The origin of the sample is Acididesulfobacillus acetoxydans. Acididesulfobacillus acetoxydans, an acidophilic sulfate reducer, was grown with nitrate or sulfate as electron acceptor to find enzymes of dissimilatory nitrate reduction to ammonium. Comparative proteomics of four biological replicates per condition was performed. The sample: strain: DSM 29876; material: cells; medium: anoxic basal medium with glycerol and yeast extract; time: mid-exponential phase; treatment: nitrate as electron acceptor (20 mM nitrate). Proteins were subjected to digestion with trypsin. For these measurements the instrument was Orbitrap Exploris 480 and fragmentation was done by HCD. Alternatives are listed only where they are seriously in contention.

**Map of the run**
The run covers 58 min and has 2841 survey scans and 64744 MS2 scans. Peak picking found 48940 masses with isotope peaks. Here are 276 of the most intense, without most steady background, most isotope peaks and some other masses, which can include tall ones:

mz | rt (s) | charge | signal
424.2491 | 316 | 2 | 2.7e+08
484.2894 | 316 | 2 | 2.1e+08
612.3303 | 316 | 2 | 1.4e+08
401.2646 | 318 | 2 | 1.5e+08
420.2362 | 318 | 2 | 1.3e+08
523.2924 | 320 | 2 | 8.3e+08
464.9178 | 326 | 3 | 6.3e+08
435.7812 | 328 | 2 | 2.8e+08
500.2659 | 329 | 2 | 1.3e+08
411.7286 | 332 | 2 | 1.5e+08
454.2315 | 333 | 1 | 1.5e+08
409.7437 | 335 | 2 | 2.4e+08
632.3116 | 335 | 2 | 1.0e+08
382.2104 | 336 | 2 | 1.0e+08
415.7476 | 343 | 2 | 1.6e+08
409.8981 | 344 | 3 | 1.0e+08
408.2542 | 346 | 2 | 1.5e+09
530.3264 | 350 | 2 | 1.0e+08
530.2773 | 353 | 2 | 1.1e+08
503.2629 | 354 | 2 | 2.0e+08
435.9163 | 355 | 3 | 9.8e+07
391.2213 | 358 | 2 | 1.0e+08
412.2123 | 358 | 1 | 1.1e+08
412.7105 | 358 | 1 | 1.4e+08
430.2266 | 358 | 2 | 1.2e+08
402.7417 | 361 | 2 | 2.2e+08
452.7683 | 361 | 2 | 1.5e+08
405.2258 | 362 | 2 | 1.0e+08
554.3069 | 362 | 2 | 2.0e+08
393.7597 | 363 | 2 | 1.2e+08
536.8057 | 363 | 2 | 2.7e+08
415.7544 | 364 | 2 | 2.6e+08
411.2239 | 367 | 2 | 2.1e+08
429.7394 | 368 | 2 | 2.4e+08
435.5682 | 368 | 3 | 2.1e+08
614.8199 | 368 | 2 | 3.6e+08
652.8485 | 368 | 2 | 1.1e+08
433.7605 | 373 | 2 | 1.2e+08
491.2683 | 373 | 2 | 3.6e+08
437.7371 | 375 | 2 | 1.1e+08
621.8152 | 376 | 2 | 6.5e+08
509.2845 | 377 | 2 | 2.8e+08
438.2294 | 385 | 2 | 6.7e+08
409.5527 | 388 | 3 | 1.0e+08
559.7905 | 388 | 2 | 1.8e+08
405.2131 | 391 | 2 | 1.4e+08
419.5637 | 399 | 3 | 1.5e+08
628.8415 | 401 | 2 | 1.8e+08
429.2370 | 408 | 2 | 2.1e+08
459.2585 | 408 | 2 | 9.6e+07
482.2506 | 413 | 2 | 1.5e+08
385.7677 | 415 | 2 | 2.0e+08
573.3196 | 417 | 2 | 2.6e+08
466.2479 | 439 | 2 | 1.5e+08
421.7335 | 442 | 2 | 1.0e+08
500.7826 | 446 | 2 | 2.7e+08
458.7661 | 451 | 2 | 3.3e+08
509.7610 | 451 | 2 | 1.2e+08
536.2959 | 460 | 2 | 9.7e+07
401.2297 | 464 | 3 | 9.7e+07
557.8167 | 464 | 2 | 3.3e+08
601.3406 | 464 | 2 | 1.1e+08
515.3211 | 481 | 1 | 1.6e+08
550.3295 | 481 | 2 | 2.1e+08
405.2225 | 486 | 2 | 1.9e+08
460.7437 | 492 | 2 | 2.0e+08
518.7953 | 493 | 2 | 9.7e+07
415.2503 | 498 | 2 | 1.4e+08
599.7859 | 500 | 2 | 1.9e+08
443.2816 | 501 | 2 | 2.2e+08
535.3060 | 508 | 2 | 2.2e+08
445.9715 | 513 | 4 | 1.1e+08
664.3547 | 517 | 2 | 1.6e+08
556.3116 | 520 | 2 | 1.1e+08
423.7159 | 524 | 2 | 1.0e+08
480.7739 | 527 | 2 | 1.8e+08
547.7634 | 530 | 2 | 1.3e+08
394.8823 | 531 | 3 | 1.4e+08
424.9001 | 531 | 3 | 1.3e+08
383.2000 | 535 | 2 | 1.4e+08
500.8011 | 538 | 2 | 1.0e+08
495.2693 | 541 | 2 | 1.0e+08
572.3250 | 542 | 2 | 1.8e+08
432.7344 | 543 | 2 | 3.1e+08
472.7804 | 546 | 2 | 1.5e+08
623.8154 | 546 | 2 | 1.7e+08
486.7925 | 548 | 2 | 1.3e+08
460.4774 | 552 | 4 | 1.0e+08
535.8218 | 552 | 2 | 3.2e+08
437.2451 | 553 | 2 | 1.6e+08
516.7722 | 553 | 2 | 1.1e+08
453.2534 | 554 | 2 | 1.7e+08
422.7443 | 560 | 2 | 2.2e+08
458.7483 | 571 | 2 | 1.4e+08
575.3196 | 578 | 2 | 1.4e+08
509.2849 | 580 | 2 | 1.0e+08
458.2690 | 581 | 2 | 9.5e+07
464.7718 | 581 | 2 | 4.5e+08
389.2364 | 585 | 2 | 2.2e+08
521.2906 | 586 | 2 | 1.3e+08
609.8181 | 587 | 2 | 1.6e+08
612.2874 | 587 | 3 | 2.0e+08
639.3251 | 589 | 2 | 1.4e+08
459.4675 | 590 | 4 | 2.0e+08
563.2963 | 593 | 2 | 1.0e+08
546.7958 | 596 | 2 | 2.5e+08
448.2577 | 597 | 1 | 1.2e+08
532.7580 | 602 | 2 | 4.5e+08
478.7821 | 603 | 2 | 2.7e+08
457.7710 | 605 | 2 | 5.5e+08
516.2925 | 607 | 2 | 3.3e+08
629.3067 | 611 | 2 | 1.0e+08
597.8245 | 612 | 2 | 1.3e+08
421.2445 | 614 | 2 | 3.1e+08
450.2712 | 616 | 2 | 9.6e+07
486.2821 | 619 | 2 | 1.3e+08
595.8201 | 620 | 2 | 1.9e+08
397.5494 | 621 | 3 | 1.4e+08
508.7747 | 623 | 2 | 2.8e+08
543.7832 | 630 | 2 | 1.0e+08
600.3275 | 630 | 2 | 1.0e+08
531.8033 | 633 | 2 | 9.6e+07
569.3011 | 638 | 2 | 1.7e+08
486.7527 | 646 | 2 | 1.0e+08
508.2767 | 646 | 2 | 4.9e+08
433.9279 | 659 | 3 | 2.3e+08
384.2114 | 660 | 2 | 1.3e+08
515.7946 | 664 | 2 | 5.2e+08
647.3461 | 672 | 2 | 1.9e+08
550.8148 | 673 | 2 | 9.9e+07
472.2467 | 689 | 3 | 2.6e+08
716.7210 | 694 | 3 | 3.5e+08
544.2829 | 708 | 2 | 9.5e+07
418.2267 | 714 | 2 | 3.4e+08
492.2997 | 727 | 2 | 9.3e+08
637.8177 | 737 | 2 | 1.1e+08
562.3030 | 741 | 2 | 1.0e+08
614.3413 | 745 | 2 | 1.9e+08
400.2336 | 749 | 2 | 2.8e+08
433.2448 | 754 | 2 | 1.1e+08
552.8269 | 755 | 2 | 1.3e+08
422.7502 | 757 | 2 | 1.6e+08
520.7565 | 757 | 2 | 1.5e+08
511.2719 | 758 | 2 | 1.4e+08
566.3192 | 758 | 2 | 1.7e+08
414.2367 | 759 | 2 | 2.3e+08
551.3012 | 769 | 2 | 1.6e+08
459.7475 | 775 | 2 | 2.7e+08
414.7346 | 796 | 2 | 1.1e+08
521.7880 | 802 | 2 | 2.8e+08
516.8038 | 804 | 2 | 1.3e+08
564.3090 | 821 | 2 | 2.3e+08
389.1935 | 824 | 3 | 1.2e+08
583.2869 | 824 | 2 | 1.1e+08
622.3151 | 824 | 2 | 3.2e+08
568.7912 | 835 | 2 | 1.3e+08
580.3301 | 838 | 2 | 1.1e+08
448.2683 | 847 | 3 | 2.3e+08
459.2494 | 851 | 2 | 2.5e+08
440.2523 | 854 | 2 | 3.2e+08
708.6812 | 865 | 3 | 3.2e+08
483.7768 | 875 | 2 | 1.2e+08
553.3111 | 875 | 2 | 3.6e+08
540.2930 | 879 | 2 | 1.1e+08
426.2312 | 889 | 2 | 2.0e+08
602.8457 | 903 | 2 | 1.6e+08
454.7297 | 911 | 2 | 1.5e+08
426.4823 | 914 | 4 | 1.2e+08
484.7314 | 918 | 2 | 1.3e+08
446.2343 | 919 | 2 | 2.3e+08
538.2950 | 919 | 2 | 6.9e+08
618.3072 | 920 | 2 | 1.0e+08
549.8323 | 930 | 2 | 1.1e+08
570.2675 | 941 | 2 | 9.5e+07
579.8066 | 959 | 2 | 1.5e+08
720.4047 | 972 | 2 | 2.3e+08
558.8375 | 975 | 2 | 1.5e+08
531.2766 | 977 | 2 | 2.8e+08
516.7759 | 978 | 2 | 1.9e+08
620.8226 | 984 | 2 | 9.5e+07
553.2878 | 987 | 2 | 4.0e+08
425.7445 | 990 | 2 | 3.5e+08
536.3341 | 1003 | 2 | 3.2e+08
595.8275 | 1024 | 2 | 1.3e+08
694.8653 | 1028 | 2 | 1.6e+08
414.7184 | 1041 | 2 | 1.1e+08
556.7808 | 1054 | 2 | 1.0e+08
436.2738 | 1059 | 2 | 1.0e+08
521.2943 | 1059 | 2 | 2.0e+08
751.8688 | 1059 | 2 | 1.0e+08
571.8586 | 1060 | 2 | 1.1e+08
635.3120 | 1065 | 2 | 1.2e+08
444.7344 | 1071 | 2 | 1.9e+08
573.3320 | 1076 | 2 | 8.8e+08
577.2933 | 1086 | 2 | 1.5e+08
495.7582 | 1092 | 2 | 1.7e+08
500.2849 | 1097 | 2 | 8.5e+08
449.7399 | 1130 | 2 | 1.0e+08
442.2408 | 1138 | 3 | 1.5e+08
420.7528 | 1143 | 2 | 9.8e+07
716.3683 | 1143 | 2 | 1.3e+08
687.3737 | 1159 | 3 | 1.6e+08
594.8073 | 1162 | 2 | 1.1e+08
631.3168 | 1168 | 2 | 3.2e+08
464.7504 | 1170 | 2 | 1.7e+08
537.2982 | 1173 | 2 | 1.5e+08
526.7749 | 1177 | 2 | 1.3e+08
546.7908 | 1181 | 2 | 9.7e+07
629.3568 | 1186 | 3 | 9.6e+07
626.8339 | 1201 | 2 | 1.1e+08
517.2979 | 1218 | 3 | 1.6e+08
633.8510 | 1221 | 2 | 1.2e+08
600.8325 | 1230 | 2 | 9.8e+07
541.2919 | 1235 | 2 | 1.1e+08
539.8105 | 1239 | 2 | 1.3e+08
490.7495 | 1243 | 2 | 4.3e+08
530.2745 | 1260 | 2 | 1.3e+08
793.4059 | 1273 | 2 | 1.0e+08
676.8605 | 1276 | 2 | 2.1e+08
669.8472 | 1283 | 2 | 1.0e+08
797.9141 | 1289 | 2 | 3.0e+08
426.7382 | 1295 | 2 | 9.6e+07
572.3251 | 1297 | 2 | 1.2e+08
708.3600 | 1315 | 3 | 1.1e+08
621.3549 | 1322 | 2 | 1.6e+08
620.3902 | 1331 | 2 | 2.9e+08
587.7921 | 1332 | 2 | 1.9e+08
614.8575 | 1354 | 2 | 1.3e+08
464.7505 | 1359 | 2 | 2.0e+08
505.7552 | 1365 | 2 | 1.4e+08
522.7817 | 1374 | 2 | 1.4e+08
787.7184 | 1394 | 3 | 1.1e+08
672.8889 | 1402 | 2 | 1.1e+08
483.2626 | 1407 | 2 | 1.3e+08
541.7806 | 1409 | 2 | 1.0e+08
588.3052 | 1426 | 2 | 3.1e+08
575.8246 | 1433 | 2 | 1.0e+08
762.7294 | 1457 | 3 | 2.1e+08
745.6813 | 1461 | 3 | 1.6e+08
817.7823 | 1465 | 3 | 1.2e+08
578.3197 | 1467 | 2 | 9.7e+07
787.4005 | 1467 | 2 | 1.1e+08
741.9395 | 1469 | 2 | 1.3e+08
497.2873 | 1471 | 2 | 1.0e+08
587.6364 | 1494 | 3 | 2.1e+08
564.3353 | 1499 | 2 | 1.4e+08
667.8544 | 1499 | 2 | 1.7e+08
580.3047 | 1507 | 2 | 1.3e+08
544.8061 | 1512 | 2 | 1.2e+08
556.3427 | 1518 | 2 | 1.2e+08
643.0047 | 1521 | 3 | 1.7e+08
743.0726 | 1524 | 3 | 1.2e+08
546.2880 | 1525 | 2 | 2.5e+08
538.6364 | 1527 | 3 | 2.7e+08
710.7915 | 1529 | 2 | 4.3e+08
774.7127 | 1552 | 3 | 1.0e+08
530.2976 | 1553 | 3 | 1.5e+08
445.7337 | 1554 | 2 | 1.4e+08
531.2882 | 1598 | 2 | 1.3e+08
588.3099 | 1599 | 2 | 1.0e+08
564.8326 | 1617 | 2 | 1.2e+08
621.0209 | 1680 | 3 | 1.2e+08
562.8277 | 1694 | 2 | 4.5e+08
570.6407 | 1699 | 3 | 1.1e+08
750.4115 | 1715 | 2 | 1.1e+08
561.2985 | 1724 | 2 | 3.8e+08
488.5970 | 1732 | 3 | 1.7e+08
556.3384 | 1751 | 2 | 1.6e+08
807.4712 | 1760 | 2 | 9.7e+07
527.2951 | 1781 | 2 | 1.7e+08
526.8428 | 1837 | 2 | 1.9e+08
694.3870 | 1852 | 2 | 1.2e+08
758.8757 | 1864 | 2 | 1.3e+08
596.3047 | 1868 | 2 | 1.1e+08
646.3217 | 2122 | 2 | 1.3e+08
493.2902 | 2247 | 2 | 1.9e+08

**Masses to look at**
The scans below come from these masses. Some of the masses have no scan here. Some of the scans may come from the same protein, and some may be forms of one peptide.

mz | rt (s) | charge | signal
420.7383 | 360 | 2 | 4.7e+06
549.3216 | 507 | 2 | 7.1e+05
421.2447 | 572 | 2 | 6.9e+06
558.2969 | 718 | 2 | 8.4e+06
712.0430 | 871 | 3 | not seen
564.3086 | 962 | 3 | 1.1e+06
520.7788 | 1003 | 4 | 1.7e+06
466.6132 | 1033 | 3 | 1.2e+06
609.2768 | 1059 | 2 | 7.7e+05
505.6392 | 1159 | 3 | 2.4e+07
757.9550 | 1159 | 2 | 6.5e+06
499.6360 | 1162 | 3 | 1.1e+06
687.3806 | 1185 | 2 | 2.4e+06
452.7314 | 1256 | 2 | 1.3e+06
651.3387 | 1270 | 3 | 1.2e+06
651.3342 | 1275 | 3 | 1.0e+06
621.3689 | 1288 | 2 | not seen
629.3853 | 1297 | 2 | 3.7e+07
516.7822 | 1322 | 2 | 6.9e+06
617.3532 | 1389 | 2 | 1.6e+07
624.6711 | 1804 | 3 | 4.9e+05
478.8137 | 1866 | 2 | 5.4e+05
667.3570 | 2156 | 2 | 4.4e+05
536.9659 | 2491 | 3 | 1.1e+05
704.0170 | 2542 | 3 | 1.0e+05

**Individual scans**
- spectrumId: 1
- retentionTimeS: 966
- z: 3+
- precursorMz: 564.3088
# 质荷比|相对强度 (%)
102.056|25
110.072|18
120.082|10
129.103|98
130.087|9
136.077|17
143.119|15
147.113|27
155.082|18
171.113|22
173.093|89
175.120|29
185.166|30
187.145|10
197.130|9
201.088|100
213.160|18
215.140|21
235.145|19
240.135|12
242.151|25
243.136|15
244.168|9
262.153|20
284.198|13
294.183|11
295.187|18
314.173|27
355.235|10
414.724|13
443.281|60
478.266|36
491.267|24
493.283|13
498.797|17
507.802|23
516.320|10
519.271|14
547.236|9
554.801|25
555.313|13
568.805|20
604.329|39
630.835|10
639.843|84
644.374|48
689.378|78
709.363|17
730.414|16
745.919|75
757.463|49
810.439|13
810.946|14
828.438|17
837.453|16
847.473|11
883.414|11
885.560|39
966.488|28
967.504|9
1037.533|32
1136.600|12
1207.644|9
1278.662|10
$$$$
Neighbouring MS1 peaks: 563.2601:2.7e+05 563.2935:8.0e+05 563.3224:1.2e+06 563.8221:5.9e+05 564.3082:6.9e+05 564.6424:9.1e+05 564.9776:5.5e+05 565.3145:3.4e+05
Fragment matches:
147.113,y1 +K
493.283,y4 +MSK
709.363,y6 +TD
837.453,y7 +K
966.488,y8 +E
1037.533,y9 +A
519.271,y9 2+
1136.600,y10 +V
568.805,y10 2+
1207.644,y11 +A
604.329,y11 2+
639.843,y12 2+ +A
689.378,y13 2+ +V
745.919,y14 2+ +L
810.439,y15 2+ +E
201.088,b2 +AE
314.173,b3 +L
555.313,b6 +VAA
129.103,y1-H2O
130.087,y1-NH3
630.835,y12-H2O 2+
173.093,a2
143.119,VA-CO internal
171.113,VA internal
185.166,LV-CO internal
213.160,LV internal
215.140,EL-CO internal
242.151,VAA internal
243.136,EL internal
284.198,LVA internal
355.235,LVAA internal
102.056,E immonium
810.946,y15 2+ isotope
ID: AELVAAVAEKTDMSKK
P(correct): 99%

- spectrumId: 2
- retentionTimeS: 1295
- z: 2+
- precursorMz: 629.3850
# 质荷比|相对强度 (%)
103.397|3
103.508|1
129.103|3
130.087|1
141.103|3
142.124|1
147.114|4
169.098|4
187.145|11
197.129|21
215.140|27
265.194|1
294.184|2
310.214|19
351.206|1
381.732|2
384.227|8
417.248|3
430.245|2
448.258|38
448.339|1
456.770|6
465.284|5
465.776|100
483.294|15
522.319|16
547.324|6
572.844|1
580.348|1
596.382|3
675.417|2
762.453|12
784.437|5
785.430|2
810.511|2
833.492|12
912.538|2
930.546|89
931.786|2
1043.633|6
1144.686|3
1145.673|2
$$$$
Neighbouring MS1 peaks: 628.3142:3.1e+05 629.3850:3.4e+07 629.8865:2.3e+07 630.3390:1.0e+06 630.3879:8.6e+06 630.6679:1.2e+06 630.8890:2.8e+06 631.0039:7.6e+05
Fragment matches:
147.114,y1 +K
294.184,y2 +F
351.206,y3 +G
448.258,y4 +P
547.324,y5 +V
675.417,y6 +K
762.453,y7 +S
381.732,y7 2+
833.492,y8 +A
417.248,y8 2+
930.546,y9 +P
465.776,y9 2+
1043.633,y10 +I
522.319,y10 2+
1144.686,y11 +T
572.844,y11 2+
215.140,b2 +IT
810.511,b8
129.103,y1-H2O
130.087,y1-NH3
430.245,y4-H2O
912.538,y9-H2O
456.770,y9-H2O 2+
197.129,b2-H2O
310.214,b3-H2O
187.145,a2
141.103,PA-CO internal
169.098,PA internal
384.227,PASK internal
483.294,PASKV internal
580.348,PASKVP internal
ID: ITIPASKVPGFK
P(correct): 99%

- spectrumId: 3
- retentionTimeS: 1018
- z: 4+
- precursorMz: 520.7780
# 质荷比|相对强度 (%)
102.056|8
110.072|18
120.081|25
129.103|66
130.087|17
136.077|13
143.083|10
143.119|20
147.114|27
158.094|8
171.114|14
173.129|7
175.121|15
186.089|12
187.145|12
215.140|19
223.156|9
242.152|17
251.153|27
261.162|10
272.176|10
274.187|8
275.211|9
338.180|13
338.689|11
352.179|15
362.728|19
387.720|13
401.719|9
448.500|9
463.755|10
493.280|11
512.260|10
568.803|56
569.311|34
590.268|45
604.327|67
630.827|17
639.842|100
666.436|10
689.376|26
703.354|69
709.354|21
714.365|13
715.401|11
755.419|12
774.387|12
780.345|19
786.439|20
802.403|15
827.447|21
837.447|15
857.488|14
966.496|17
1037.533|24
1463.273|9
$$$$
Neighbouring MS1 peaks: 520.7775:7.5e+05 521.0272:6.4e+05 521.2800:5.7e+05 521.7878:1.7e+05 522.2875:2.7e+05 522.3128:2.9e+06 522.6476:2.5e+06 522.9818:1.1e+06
Compared with scan 1, this peptide measures about 389.18 Da heavier. Shared peaks include scan 1's y6, y7, y8, y9, y10 2+, y11 2+, y12 2+ and y13 2+. Shifted by that mass: scan 1's b2 to 590.268 (b5 here), b3 to 703.354 (b6 here).
Fragment matches:
147.114,y1 +K
275.211,y2 +K
493.280,y4 +MS
709.354,y6 +TD
837.447,y7 +K
966.496,y8 +E
1037.533,y9 +A
568.803,y10 2+ +V
604.327,y11 2+ +A
639.842,y12 2+ +A
689.376,y13 2+ +V
590.268,b5
703.354,b6 +L
352.179,b6 2+
802.403,b7 +V
129.103,y1-H2O
130.087,y1-NH3
630.827,y12-H2O 2+
143.083,AA internal
143.119,VA-CO internal
171.114,VA internal
242.152,VAA internal
102.056,E immonium
ID: M[+15.9949]NKAELVAAVAEKTDMSKK
P(correct): 99%

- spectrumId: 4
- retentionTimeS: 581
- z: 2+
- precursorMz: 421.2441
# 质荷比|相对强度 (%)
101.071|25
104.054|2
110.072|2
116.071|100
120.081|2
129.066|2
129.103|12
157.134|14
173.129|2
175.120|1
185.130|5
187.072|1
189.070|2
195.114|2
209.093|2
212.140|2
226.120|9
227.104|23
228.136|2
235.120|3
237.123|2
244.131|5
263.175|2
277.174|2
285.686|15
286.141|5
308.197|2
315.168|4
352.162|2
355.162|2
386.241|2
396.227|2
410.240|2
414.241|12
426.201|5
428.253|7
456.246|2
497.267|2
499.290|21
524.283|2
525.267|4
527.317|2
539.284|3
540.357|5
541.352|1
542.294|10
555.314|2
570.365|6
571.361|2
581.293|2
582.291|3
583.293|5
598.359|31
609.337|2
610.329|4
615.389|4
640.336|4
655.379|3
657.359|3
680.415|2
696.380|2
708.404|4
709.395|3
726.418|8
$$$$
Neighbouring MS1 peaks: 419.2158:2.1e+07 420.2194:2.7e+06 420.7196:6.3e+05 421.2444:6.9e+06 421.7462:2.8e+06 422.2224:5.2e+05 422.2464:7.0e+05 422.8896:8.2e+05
Fragment matches:
116.071,y1 +P
244.131,y2 +Q
414.241,y4 +AV
657.359,y6 +KD
185.130,b2 +AL
428.253,b4 +KD
499.290,b5 +A
598.359,b6 +V
726.418,b7 +Q
226.120,y2-H2O
227.104,y2-NH3
396.227,y4-H2O
640.336,y6-NH3
410.240,b4-H2O
708.404,b7-H2O
709.395,b7-NH3
157.134,a2
570.365,a6
187.072,DA internal
228.136,VQ internal
286.141,DAV internal
315.168,KDA internal
101.071,Q immonium
ID: ALKDAVQP
P(correct): 98%

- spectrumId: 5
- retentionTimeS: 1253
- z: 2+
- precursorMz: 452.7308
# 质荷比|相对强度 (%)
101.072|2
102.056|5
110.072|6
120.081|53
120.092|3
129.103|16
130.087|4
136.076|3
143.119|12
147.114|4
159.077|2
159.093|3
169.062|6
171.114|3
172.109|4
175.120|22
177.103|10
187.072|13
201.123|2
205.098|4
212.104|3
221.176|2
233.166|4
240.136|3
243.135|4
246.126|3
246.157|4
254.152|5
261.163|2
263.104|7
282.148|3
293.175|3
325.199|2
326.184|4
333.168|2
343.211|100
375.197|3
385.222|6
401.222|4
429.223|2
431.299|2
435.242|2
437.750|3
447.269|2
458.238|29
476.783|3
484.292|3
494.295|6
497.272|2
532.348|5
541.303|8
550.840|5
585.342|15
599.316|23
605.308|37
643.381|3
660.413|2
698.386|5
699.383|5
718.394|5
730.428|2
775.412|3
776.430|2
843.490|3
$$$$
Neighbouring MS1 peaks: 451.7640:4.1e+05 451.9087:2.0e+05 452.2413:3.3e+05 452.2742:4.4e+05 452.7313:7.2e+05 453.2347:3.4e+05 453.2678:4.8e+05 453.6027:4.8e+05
Fragment matches:
175.120,y1 +R
246.157,y2 +A
343.211,y3 +P
458.238,y4 +D
605.308,y5 +F
718.394,y6 +L
775.412,y7 +G
187.072,b2 +EG
325.199,y3-H2O
326.184,y3-NH3
169.062,b2-H2O
282.148,b3-H2O
102.056,a1
159.077,a2
143.119,GL-CO internal
171.114,GL internal
233.166,LF-CO internal
261.163,LF internal
263.104,FD internal
120.081,F immonium
ID: EGLFDPAR
P(correct): 99%
Apparently also in the isolation window: RIDVDVQTGKVK [z=3] - y1 147.114, b3 385.222, y4 431.299, b4 484.292, y5 532.348, b5 599.316, b6 698.386

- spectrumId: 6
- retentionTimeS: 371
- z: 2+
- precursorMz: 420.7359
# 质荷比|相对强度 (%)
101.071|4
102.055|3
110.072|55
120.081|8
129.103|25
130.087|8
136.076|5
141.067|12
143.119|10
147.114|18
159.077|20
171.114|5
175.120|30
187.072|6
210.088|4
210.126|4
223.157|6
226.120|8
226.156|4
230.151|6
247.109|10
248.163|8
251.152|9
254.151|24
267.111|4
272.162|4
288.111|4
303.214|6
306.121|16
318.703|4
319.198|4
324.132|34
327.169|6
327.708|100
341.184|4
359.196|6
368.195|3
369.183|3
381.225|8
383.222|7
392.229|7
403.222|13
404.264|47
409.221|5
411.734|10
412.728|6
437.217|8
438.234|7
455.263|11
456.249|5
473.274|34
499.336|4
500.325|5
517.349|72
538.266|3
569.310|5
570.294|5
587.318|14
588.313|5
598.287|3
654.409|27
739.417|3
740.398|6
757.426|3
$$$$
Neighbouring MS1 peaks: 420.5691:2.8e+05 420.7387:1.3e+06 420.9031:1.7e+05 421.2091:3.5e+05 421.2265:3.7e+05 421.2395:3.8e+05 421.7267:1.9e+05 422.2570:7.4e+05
Fragment matches:
147.114,y1 +K
248.163,y2 +T
473.274,y4 +PQ
587.318,y5 +N
757.426,y7 +GL
141.067,b2 +T[-18.0106]G
254.151,b3 +L
368.195,b4 +N
129.103,y1-H2O
130.087,y1-NH3
230.151,y2-H2O
359.196,y3-NH3
455.263,y4-H2O
456.249,y4-NH3
569.310,y5-H2O
570.294,y5-NH3
739.417,y7-H2O
740.398,y7-NH3
226.156,a3
411.734,p-H2O 2+
327.169,PQT internal
101.071,Q immonium
ID: T[-18.0106]GLNPQTK
P(correct): 85%

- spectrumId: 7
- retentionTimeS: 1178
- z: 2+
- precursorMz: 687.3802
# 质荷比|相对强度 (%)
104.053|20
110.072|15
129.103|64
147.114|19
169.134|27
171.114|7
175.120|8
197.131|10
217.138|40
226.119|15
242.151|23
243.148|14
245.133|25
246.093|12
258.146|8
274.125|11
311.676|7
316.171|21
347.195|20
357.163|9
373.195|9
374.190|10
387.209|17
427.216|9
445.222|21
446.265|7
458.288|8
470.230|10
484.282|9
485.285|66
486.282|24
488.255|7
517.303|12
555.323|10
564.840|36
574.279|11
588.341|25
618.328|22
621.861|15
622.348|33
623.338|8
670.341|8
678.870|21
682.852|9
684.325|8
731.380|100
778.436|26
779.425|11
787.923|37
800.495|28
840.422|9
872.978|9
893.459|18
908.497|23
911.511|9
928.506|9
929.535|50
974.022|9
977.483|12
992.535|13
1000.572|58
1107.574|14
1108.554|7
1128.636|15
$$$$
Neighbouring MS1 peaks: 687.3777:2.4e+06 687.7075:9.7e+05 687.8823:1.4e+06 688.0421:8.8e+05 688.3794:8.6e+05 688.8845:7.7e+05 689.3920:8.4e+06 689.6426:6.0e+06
Fragment matches:
147.114,y1 +K
347.195,y3 +AE
446.265,y4 +V
517.303,y5 +A
588.341,y6 +A
800.495,y8 +LV
929.535,y9 +E
1000.572,y10 +A
564.840,y11 2+ +K
621.861,y12 2+ +N
246.093,b2 +MN
374.190,b3 +K
445.222,b4 +A
928.506,b9
129.103,y1-H2O
258.146,y2-H2O
357.163,b3-NH3
427.216,b4-H2O
678.870,p-NH3 2+
242.151,VAA internal
104.053,M immonium
ID: MNKAELVAAVAEK
P(correct): 99%
Apparently also in the isolation window: IMAAVLPEKDVDGVHPVNR [z=3] - y1 175.120, b2 245.133, b3 316.171, b4 387.209, y4 485.285, b5 486.282, y5 622.348, y7 778.436, y9 992.535

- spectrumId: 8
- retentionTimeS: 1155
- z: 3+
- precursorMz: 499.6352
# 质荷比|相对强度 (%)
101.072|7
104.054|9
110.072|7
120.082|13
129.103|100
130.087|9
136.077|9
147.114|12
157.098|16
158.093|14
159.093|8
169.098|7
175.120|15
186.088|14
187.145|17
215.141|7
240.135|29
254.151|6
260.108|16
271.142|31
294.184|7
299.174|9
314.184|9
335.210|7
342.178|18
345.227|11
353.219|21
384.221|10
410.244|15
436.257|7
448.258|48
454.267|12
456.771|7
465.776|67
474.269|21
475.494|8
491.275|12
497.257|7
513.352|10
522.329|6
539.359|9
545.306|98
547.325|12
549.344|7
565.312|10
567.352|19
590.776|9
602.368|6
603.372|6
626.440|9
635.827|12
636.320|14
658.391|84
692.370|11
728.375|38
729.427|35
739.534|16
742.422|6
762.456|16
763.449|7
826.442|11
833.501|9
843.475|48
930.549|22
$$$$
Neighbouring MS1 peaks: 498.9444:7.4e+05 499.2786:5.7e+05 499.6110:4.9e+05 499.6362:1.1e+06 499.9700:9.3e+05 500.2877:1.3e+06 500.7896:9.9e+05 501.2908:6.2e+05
Compared with scan 2, this peptide measures about 239.13 Da heavier. Recurring here: scan 2's y1, y2, y4, y5, y7, y8, y9 and y9 2+. Moved by the same mass: scan 2's b2 to 454.267 (b4 here).
Fragment matches:
147.114,y1 +K
294.184,y2 +F
448.258,y4 +PG
547.325,y5 +V
762.456,y7 +SK
833.501,y8 +A
930.549,y9 +P
465.776,y9 2+
240.135,b2 +[-18.0106]-EK
353.219,b3 +I
454.267,b4 +T
567.352,b5 +I
602.368,b12 2+
129.103,y1-H2O
130.087,y1-NH3
658.391,y6-NH3
456.771,y9-H2O 2+
335.210,b3-H2O
436.257,b4-H2O
549.344,b5-H2O
539.359,a5
254.151,VPG internal
120.082,F immonium
ID: [-18.0106]-EKITIPASKVPGFK
P(correct): 65%

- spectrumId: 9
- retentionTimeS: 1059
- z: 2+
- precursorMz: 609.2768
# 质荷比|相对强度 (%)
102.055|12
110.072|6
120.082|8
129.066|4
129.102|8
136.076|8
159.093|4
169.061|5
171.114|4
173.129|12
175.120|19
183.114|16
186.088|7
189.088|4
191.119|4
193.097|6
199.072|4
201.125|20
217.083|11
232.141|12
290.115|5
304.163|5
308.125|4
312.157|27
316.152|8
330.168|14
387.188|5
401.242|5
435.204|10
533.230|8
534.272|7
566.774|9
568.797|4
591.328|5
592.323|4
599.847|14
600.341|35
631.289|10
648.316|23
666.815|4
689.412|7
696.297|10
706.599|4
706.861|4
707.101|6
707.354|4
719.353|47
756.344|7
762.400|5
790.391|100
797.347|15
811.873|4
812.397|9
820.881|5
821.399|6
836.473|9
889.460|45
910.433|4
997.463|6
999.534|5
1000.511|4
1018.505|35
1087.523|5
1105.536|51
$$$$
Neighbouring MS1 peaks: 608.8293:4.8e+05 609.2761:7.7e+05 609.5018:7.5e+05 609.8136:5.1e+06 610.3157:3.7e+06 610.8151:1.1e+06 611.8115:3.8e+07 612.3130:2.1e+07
Fragment matches:
175.120,y1 +R
232.141,y2 +G
533.230,y5 +GED
696.297,y6 +Y
797.347,y7 +T
910.433,y8 +L
997.463,y9 +S
308.125,b3 +GYS
290.115,b3-H2O
193.097,a2
102.055,E immonium
136.076,Y immonium
ID: GYSLTYGEDGR
P(correct): 90%
Apparently also in the isolation window: ISEVAANVMER [z=2] - b2 201.125, y2 304.163, b3 330.168, y3 435.204, y4 534.272, y5 648.316, y6 719.353, y7 790.391, y8 889.460, y9 1018.505, y10 1105.536

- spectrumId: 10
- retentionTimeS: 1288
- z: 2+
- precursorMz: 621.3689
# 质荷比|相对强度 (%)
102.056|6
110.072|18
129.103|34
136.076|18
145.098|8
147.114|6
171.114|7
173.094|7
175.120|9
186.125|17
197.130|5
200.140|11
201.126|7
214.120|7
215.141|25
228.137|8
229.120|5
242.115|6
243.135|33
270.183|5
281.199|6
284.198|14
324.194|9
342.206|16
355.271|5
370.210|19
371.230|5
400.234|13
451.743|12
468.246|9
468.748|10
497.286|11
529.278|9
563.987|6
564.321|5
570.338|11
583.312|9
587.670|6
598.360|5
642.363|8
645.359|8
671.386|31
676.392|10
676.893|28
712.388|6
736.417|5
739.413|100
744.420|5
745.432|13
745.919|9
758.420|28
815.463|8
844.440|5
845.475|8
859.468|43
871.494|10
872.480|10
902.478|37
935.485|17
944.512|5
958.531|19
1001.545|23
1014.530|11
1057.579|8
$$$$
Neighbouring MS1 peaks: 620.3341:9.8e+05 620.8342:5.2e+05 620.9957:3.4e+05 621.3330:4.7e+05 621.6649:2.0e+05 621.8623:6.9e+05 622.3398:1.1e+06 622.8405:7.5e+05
Fragment matches:
175.120,y1 +R
671.386,y7
758.420,y8 +S
859.468,y9 +T
958.531,y10 +V
171.114,b2 +LG
284.198,b3 +I
ID: LGIVTSPSGAALR
P(correct): 99%
Apparently also in the isolation window: GKIEAVGGKVEVG [z=2] - b2 186.125, b6 598.360, y7 645.359, y9 815.463, y10 944.512

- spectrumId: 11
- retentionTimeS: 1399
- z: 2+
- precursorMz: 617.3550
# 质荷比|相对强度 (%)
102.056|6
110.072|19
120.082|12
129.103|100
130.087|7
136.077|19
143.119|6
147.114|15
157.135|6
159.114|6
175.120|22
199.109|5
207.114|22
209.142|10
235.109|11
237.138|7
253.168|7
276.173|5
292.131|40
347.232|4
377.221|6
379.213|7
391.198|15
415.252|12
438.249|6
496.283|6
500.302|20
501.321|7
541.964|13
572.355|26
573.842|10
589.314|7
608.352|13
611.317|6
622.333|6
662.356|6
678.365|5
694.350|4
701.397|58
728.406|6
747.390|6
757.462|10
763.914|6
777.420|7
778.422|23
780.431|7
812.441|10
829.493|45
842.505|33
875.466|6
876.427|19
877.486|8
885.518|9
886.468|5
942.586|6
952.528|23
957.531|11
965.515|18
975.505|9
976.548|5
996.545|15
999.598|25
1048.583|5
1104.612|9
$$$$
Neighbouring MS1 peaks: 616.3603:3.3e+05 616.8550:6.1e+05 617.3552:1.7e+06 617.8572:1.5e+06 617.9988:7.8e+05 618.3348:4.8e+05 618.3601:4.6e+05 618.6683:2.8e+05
Fragment matches:
175.120,y1 +R
501.321,y5
572.355,y6 +A
701.397,y7 +E
829.493,y8 +K
415.252,y8 2+
942.586,y9 +L
999.598,y10 +G
500.302,y10 2+
573.842,y11 2+ +F
235.109,b2 +SF
292.131,b3 +G
662.356,b6 +LKE
875.466,b9 +AAA
207.114,a2
608.352,p-H2O 2+
102.056,E immonium
120.082,F immonium
ID: SFGLKEAAALAR
P(correct): 99%
Apparently also in the isolation window: KFDPGILDTVK [z=2] - y1 147.114, b2 276.173, y3 347.232, b3 391.198, y8 842.505, b8 886.468, y9 957.531

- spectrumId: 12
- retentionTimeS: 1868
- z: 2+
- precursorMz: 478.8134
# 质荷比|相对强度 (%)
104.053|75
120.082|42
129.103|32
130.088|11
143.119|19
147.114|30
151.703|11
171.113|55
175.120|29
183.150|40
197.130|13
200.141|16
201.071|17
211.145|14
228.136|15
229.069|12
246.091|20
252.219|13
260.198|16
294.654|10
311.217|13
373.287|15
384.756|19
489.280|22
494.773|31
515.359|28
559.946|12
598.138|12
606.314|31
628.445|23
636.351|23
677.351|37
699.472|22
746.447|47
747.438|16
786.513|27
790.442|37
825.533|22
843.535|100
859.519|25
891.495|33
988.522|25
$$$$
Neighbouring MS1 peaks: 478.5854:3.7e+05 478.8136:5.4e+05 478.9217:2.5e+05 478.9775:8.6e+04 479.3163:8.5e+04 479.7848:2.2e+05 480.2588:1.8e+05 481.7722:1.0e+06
Fragment matches:
147.114,y1 +K
260.198,y2 +L
373.287,y3 +L
515.359,y5 +AA
628.445,y6 +L
699.472,y7 +A
786.513,y8 +S
843.535,y9 +G
171.113,b2 +IG
129.103,y1-H2O
130.088,y1-NH3
384.756,y8-H2O 2+
825.533,y9-H2O
143.119,a2
ID: IGSALAALLK
P(correct): 99%

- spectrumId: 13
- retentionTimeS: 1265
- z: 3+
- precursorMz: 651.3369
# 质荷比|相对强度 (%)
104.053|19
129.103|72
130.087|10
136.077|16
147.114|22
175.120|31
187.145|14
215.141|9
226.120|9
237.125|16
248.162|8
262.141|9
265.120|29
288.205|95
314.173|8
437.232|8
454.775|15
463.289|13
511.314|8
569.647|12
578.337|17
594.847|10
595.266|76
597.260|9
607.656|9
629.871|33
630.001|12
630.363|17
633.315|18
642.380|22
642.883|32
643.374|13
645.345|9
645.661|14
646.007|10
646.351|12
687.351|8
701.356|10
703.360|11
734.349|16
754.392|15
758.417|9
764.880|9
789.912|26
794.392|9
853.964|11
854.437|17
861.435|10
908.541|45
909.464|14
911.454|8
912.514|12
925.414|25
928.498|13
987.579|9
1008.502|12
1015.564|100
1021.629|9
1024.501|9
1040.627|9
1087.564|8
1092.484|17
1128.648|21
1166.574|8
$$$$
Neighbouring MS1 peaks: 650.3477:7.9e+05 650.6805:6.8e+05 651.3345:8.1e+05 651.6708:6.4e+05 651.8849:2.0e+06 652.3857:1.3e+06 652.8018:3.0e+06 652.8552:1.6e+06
Relative to scan 7, the neutral mass is about 578.24 Da heavier. Shared peaks include scan 7's b9 and y1. Moved by the same mass, divided by the ion's charge: scan 7's y4 to 1024.501 (y9 here), y6 to 1166.574 (y11 here), y11 2+ to 853.964 (y16 2+ here).
Fragment matches:
147.114,y1 +K
597.260,y5
1024.501,y9
1166.574,y11 +AA
633.315,y12 2+ +V
754.392,y14 2+ +EL
789.912,y15 2+ +A
853.964,y16 2+ +K
607.656,y17 3+ +N
687.351,b6
928.498,b9 +VAA
129.103,y1-H2O
130.087,y1-NH3
861.435,y8-CH4SO
911.454,b9-NH3
630.001,p-CH4SO 3+
645.345,p-H2O 3+
645.661,p-NH3 3+
104.053,M immonium
ID: MNKAELVAAVAEKTDM[+15.9949]SK
P(correct): 99%

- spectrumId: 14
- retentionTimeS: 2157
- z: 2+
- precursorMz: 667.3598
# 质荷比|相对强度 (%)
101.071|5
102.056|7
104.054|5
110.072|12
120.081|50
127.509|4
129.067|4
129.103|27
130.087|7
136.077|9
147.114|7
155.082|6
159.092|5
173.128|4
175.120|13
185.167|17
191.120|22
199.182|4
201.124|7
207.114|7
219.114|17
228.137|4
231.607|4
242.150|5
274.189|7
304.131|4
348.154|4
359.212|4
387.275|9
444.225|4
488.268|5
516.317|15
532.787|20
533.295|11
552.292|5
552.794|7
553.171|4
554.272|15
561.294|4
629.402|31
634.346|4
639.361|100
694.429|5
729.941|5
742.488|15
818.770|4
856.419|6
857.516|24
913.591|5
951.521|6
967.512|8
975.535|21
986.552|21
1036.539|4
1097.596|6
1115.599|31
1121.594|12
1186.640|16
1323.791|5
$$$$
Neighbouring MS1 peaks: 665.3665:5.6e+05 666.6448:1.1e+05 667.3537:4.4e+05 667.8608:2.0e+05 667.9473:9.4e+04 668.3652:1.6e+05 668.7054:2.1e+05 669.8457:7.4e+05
Fragment matches:
175.120,y1 +R
274.189,y2 +V
387.275,y3 +I
516.317,y4 +E
629.402,y5 +L
742.488,y6 +I
857.516,y7 +D
986.552,y8 +E
1115.599,y9 +E
1186.640,y10 +A
219.114,b2 +FA
348.154,b3 +E
1097.596,y9-H2O
191.120,a2
102.056,E immonium
120.081,F immonium
ID: FAEEDILEIVR
P(correct): 99%

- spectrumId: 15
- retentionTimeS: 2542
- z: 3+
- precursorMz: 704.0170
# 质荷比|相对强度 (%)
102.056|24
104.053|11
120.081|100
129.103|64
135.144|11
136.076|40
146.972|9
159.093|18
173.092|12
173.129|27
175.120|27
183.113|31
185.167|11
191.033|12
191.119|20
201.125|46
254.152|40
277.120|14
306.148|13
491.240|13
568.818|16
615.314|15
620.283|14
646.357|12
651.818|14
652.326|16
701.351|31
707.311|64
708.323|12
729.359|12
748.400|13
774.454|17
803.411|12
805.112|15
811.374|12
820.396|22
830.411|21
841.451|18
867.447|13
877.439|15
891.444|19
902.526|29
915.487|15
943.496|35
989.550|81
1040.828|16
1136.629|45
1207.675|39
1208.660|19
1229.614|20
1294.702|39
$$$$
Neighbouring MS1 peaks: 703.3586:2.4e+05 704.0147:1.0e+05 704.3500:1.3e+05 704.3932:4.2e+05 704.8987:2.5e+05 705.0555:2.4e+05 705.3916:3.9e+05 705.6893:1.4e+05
Fragment matches:
175.120,y1 +R
491.240,y4 +NMA
620.283,y5 +E
707.311,y6 +S
820.396,y7 +L
891.444,y8 +A
729.359,b6
830.411,b7 +T
943.496,b8 +L
102.056,E immonium
104.053,M immonium
120.081,F immonium
ID: SRQELDTLFEALSENMAR
P(correct): 99%
Apparently also in the isolation window: ISAFSDLETLLAK [z=2] - b2 201.125, y8 902.526, y9 989.550, y10 1136.629, y12 1294.702

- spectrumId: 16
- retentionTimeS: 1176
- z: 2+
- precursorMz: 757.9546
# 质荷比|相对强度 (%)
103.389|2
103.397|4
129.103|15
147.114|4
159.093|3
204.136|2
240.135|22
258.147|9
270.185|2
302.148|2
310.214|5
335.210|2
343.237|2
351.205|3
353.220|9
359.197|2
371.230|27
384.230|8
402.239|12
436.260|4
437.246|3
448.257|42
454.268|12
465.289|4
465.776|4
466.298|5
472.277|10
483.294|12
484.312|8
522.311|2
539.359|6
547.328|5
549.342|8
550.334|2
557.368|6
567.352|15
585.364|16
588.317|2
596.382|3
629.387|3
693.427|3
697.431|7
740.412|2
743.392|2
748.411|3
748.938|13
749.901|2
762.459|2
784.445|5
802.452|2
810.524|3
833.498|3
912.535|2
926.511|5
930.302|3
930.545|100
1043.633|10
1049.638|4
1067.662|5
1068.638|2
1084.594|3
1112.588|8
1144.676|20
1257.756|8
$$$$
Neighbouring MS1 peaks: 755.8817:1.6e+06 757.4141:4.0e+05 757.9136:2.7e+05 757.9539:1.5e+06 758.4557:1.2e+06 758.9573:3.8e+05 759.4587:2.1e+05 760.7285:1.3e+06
Relative to scan 2, this peptide measures about 257.14 Da heavier. Recurring here: that scan's y5, y7, y8, y9, y9 2+, y10, y10 2+ and y11. Moved by the same mass: that scan's b2 to 472.277 (b4 here), b8 to 1067.662 (b10 here).
Fragment matches:
147.114,y1 +K
351.205,y3 +GF
448.257,y4 +P
547.328,y5 +V
762.459,y7 +SK
833.498,y8 +A
930.545,y9 +P
465.776,y9 2+
1043.633,y10 +I
522.311,y10 2+
1144.676,y11 +T
1257.756,y12 +I
629.387,y12 2+
693.427,y13 2+ +K
258.147,b2 +EK
371.230,b3 +I
472.277,b4 +T
585.364,b5 +I
1067.662,b10
129.103,y1-H2O
912.535,y9-H2O
240.135,b2-H2O
353.220,b3-H2O
454.268,b4-H2O
567.352,b5-H2O
1049.638,b10-H2O
343.237,a3
557.368,a5
748.938,p-H2O 2+
384.230,PASK internal
483.294,PASKV internal
ID: EKITIPASKVPGFK
P(correct): 99%
Apparently also in the isolation window: QRQEVLTAWPTGK [z=2] - y2 204.136, y4 402.239, y5 588.317, b8 926.511, b9 1112.588

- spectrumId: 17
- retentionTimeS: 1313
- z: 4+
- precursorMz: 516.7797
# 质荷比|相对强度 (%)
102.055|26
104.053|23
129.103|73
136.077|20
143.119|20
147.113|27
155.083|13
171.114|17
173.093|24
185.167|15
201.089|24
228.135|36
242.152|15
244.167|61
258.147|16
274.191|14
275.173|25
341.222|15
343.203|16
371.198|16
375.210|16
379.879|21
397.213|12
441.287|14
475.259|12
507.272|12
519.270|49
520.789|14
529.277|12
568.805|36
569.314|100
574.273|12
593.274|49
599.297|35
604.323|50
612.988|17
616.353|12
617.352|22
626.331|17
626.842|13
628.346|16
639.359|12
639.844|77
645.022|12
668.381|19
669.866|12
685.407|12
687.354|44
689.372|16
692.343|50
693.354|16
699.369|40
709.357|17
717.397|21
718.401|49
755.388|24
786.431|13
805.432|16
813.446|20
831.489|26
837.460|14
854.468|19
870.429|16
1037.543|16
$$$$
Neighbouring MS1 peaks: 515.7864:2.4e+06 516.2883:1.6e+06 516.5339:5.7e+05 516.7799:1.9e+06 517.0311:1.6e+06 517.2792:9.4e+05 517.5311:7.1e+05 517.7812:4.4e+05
Compared with scan 3, this peptide measures about 15.99 Da lighter. Shared peaks include that scan's y1, y6, y7, y9, y10 2+, y11 2+, y12 2+ and y13 2+. Shifted by that mass: scan 3's b5 to 574.273, b6 to 687.354.
Fragment matches:
147.113,y1 +K
709.357,y6
837.460,y7 +K
1037.543,y9 +AE
519.270,y9 2+
568.805,y10 2+ +V
604.323,y11 2+ +A
639.844,y12 2+ +A
689.372,y13 2+ +V
645.022,y18 3+
574.273,b5
687.354,b6 +L
786.431,b7 +V
129.103,y1-H2O
669.866,b13-NH3 2+
242.152,VAA internal
102.055,E immonium
104.053,M immonium
ID: MNKAELVAAVAEKTDMSKK
P(correct): 99%
Apparently also in the isolation window: GGLLVDVGM[+15.9949]R [z=2] - b3 228.135, b4 341.222, y5 593.274, y6 692.343, y7 805.432

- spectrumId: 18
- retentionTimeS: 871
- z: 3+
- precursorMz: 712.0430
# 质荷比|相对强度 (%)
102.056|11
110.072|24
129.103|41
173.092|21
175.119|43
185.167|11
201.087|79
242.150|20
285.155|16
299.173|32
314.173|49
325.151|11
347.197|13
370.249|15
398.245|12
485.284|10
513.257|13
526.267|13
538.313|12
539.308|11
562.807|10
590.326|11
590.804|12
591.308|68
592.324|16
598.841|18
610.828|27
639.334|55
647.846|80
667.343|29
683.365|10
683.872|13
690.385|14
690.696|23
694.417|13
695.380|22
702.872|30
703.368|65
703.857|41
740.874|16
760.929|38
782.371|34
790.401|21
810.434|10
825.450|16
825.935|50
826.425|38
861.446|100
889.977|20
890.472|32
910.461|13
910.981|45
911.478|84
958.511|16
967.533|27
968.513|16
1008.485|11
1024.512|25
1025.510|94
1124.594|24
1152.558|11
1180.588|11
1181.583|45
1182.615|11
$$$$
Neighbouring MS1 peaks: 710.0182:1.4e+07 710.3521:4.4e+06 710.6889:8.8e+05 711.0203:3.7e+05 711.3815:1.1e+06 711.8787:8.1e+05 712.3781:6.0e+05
Compared with scan 1, this peptide measures about 443.20 Da heavier. Recurring here: scan 1's b2 and b3. Shifted by that mass, divided by the ion's charge: scan 1's y1 to 590.326 (y5 here), y6 to 1152.558 (y10 here), y9 2+ to 740.874 (y13 2+ here), y10 2+ to 790.401 (y14 2+ here), y11 2+ to 825.935 (y15 2+ here).
Fragment matches:
347.197,y3 +AEK
590.326,y5 +KD
526.267,y9 2+
1152.558,y10 +T
740.874,y13 2+ +AEK
790.401,y14 2+ +V
825.935,y15 2+ +A
861.446,y16 2+ +A
910.981,y17 2+ +V
967.533,y18 2+ +L
201.087,b2 +AE
314.173,b3 +L
129.103,y1-H2O
958.511,y18-H2O 2+
1181.583,b12-NH3
590.804,b12-H2O 2+
591.308,b12-NH3 2+
173.092,a2
102.056,E immonium
911.478,y17 2+ isotope
ID: AELVAAVAEKTDMSKKDAEK
P(correct): 99%
Apparently also in the isolation window: GALGVNKDESLYR [z=2] - y1 175.119, b3 242.150, b4 299.173, b5 398.245, y5 667.343, y6 782.371, y8 1024.512

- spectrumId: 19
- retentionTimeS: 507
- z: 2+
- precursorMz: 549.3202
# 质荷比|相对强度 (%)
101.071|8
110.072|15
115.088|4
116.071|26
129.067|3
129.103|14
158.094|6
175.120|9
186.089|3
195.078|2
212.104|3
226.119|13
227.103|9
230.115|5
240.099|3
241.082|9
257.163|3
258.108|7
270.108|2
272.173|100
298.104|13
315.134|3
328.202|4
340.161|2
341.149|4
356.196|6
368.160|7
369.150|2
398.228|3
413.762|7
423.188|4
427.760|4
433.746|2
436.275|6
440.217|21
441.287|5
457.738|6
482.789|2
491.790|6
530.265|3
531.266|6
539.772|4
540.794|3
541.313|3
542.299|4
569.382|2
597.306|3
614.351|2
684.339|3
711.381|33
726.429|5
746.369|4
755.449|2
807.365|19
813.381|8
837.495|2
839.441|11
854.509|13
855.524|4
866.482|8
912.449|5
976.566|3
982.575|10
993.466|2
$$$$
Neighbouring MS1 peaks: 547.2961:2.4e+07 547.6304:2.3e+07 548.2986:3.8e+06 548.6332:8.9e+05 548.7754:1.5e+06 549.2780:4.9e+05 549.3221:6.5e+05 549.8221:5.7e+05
Relative to scan 4, this peptide measures about 256.15 Da heavier. Shared peaks include scan 4's y1. Moved by the same mass: scan 4's b2 to 441.287 (b5 here), b5 to 755.449 (b8 here), b6 to 854.509 (b9 here), b7 to 982.575 (b10 here).
Fragment matches:
116.071,y1 +P
129.067,b2 +AG
257.163,b3 +K
328.202,b4 +A
441.287,b5 +L
569.382,b6 +K
755.449,b8 +DA
854.509,b9 +V
427.760,b9 2+
982.575,b10 +Q
491.790,b10 2+
226.119,y2-H2O
227.103,y2-NH3
837.495,b9-NH3
482.789,b10-H2O 2+
101.071,a2
ID: AGKALKDAVQP
P(correct): 99%

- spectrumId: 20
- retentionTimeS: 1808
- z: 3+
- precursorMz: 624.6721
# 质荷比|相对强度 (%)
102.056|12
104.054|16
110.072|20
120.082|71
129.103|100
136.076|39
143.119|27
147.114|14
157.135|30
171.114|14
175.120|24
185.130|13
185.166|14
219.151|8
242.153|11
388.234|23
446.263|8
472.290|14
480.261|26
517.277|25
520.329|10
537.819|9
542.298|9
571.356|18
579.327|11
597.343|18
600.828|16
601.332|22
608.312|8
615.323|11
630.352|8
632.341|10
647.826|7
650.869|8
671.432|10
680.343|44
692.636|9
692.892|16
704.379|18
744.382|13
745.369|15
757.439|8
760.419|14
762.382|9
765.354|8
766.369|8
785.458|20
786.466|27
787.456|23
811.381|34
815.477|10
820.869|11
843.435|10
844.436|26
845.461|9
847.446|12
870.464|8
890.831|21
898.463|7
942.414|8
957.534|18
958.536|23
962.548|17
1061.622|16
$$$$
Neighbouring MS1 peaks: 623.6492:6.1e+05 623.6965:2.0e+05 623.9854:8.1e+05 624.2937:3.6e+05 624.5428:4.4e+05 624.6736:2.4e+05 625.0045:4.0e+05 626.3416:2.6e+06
Fragment matches:
175.120,y1 +R
388.234,y4 +AAA
517.277,y5 +E
680.343,y6 +Y
811.381,y7 +M
745.369,y13 2+
171.114,b2 +AV
520.329,b5 +VLH
815.477,b8 +PPT
962.548,b9 +F
1061.622,b10 +V
143.119,a2
542.298,PPTFV internal
102.056,E immonium
104.054,M immonium
110.072,H immonium
120.082,F immonium
136.076,Y immonium
ID: AVVLHPPTFVMYEAAAR
P(correct): 99%

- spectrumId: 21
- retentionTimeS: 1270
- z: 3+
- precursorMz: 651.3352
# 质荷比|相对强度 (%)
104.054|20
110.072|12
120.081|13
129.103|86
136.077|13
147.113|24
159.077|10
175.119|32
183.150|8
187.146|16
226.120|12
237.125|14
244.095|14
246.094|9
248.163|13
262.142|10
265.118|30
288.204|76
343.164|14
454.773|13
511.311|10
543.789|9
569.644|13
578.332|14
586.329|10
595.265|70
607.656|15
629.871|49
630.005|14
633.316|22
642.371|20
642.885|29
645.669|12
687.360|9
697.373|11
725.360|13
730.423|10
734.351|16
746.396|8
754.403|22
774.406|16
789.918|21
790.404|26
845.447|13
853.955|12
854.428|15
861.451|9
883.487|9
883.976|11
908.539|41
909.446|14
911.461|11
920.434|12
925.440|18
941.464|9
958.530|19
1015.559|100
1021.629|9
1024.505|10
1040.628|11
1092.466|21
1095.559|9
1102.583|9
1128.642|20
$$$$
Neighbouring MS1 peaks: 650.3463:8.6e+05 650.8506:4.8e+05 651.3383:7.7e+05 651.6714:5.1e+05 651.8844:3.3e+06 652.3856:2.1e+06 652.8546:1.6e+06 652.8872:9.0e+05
The same precursor as scan 13 and at about the same time. Recurring here: scan 13's b6, y1, y9, y12 2+, y14 2+, y15 2+, y16 2+ and y17 3+.
Fragment matches:
147.113,y1 +K
725.360,y6
925.440,y8 +AE
1024.505,y9 +V
1095.559,y10 +A
633.316,y12 2+ +VA
754.403,y14 2+ +EL
789.918,y15 2+ +A
853.955,y16 2+ +K
569.644,y16 3+
607.656,y17 3+ +N
246.094,b2 +MN
687.360,b6
129.103,y1-H2O
790.404,y7-CH4SO
1102.583,y11-CH4SO
845.447,y16-NH3 2+
911.461,b9-NH3
630.005,p-CH4SO 3+
645.669,p-NH3 3+
104.054,M immonium
ID: MNKAELVAAVAEKTDM[+15.9949]SK
P(correct): 90%

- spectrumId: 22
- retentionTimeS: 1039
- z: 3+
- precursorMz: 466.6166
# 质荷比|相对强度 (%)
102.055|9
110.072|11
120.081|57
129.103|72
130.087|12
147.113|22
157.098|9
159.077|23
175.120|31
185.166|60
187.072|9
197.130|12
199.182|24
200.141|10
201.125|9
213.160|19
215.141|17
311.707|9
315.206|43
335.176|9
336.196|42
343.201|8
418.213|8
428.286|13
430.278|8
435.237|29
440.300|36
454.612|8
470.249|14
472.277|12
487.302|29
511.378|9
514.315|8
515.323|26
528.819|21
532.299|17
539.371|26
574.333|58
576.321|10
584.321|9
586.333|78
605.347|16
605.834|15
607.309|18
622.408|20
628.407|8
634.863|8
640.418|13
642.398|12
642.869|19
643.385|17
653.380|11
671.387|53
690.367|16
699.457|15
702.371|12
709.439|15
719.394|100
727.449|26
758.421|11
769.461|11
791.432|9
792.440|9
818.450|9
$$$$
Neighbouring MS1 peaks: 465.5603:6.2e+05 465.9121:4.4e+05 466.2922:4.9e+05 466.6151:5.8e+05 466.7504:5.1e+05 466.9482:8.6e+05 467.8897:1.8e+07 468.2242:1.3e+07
Compared with scan 10, this peptide measures about 156.10 Da heavier. Recurring here: that scan's y1, y7 and y8. Moved by the same mass: that scan's b3 to 440.300 (b4 here).
Fragment matches:
175.120,y1 +R
430.278,y4 +AAL
487.302,y5 +G
574.333,y6 +S
671.387,y7 +P
336.196,y7 2+
758.421,y8 +S
440.300,b4
539.371,b5 +V
640.418,b6 +T
727.449,b7 +S
653.380,y7-H2O
622.408,b6-H2O
311.707,b6-H2O 2+
709.439,b7-H2O
699.457,a7
ID: RLGIVTSPSGAALR
P(correct): 99%

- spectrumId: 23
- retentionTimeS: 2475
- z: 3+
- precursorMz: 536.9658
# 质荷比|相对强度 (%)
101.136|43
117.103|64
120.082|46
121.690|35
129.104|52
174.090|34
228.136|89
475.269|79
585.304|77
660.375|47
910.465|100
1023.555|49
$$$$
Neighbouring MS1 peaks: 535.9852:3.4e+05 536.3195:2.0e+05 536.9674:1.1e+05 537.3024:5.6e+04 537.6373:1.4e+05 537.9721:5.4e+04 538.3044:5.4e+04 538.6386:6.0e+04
Fragment matches:
660.375,y5
585.304,y10 2+
228.136,b2 +VQ
120.082,F immonium
ID: VQLVGFGTFEVKER
P(correct): 60%

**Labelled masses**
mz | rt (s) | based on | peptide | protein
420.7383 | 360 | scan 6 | T[-18.0106]GLNPQTK | Bacterial DNA-binding protein (A0A8S0X396)
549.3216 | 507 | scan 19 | AGKALKDAVQP | Bacterial DNA-binding protein (A0A8S0X396)
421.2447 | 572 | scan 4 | ALKDAVQP | Bacterial DNA-binding protein (A0A8S0X396)
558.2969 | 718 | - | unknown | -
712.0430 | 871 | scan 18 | AELVAAVAEKTDMSKKDAEK | Bacterial DNA-binding protein (A0A8S0X396)
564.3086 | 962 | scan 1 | AELVAAVAEKTDMSKK | Bacterial DNA-binding protein (A0A8S0X396)
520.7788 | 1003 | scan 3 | M[+15.9949]NKAELVAAVAEKTDMSKK | Bacterial DNA-binding protein (A0A8S0X396)
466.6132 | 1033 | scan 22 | RLGIVTSPSGAALR | xseA
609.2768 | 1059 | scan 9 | GYSLTYGEDGR | xseA
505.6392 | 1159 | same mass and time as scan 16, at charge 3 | EKITIPASKVPGFK | Bacterial DNA-binding protein (A0A8S0X396)
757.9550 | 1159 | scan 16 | EKITIPASKVPGFK | Bacterial DNA-binding protein (A0A8S0X396)
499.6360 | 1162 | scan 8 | [-18.0106]-EKITIPASKVPGFK (uncertain) | Bacterial DNA-binding protein (A0A8S0X396), if the peptide is right
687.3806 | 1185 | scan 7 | MNKAELVAAVAEK | Bacterial DNA-binding protein (A0A8S0X396)
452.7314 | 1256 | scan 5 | EGLFDPAR | xseA
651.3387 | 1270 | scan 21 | MNKAELVAAVAEKTDM[+15.9949]SK | Bacterial DNA-binding protein (A0A8S0X396)
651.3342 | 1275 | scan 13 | MNKAELVAAVAEKTDM[+15.9949]SK | Bacterial DNA-binding protein (A0A8S0X396)
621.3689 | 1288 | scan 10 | LGIVTSPSGAALR | xseA
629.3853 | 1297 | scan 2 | ITIPASKVPGFK | Bacterial DNA-binding protein (A0A8S0X396)
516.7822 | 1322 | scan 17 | MNKAELVAAVAEKTDMSKK | Bacterial DNA-binding protein (A0A8S0X396)
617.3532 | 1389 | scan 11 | SFGLKEAAALAR | hisC
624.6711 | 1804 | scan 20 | AVVLHPPTFVMYEAAAR | hisC
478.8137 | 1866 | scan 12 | IGSALAALLK | xseA
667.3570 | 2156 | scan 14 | FAEEDILEIVR | hisC
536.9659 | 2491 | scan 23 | VQLVGFGTFEVKER (uncertain) | Bacterial DNA-binding protein (A0A8S0X396), if the peptide is right
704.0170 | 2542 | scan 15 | SRQELDTLFEALSENMAR | xseA

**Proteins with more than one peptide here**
- Scans 1, 2, 3, 4, 6, 7, 13, 16, 17, 18, 19 and 21: 10 peptides of Bacterial DNA-binding protein (DEACI_0534, A0A8S0X396). These scans cover residues 1-23 and 59-91 of its 91 residues. Scans 8 and 23 may belong here too.
- Scans 5, 9, 10, 12, 15 and 22: 6 peptides of Exodeoxyribonuclease 7 large subunit (xseA, A0A8S0W3Z2). These scans cover residues 122-129, 139-152, 272-281, 313-330 and 358-368 of its 406 residues.
- Scans 11, 14 and 20: 3 peptides of Histidinol-phosphate aminotransferase (hisC, A0A8S0W986). These scans cover residues 4-15, 108-124 and 171-181 of its 359 residues.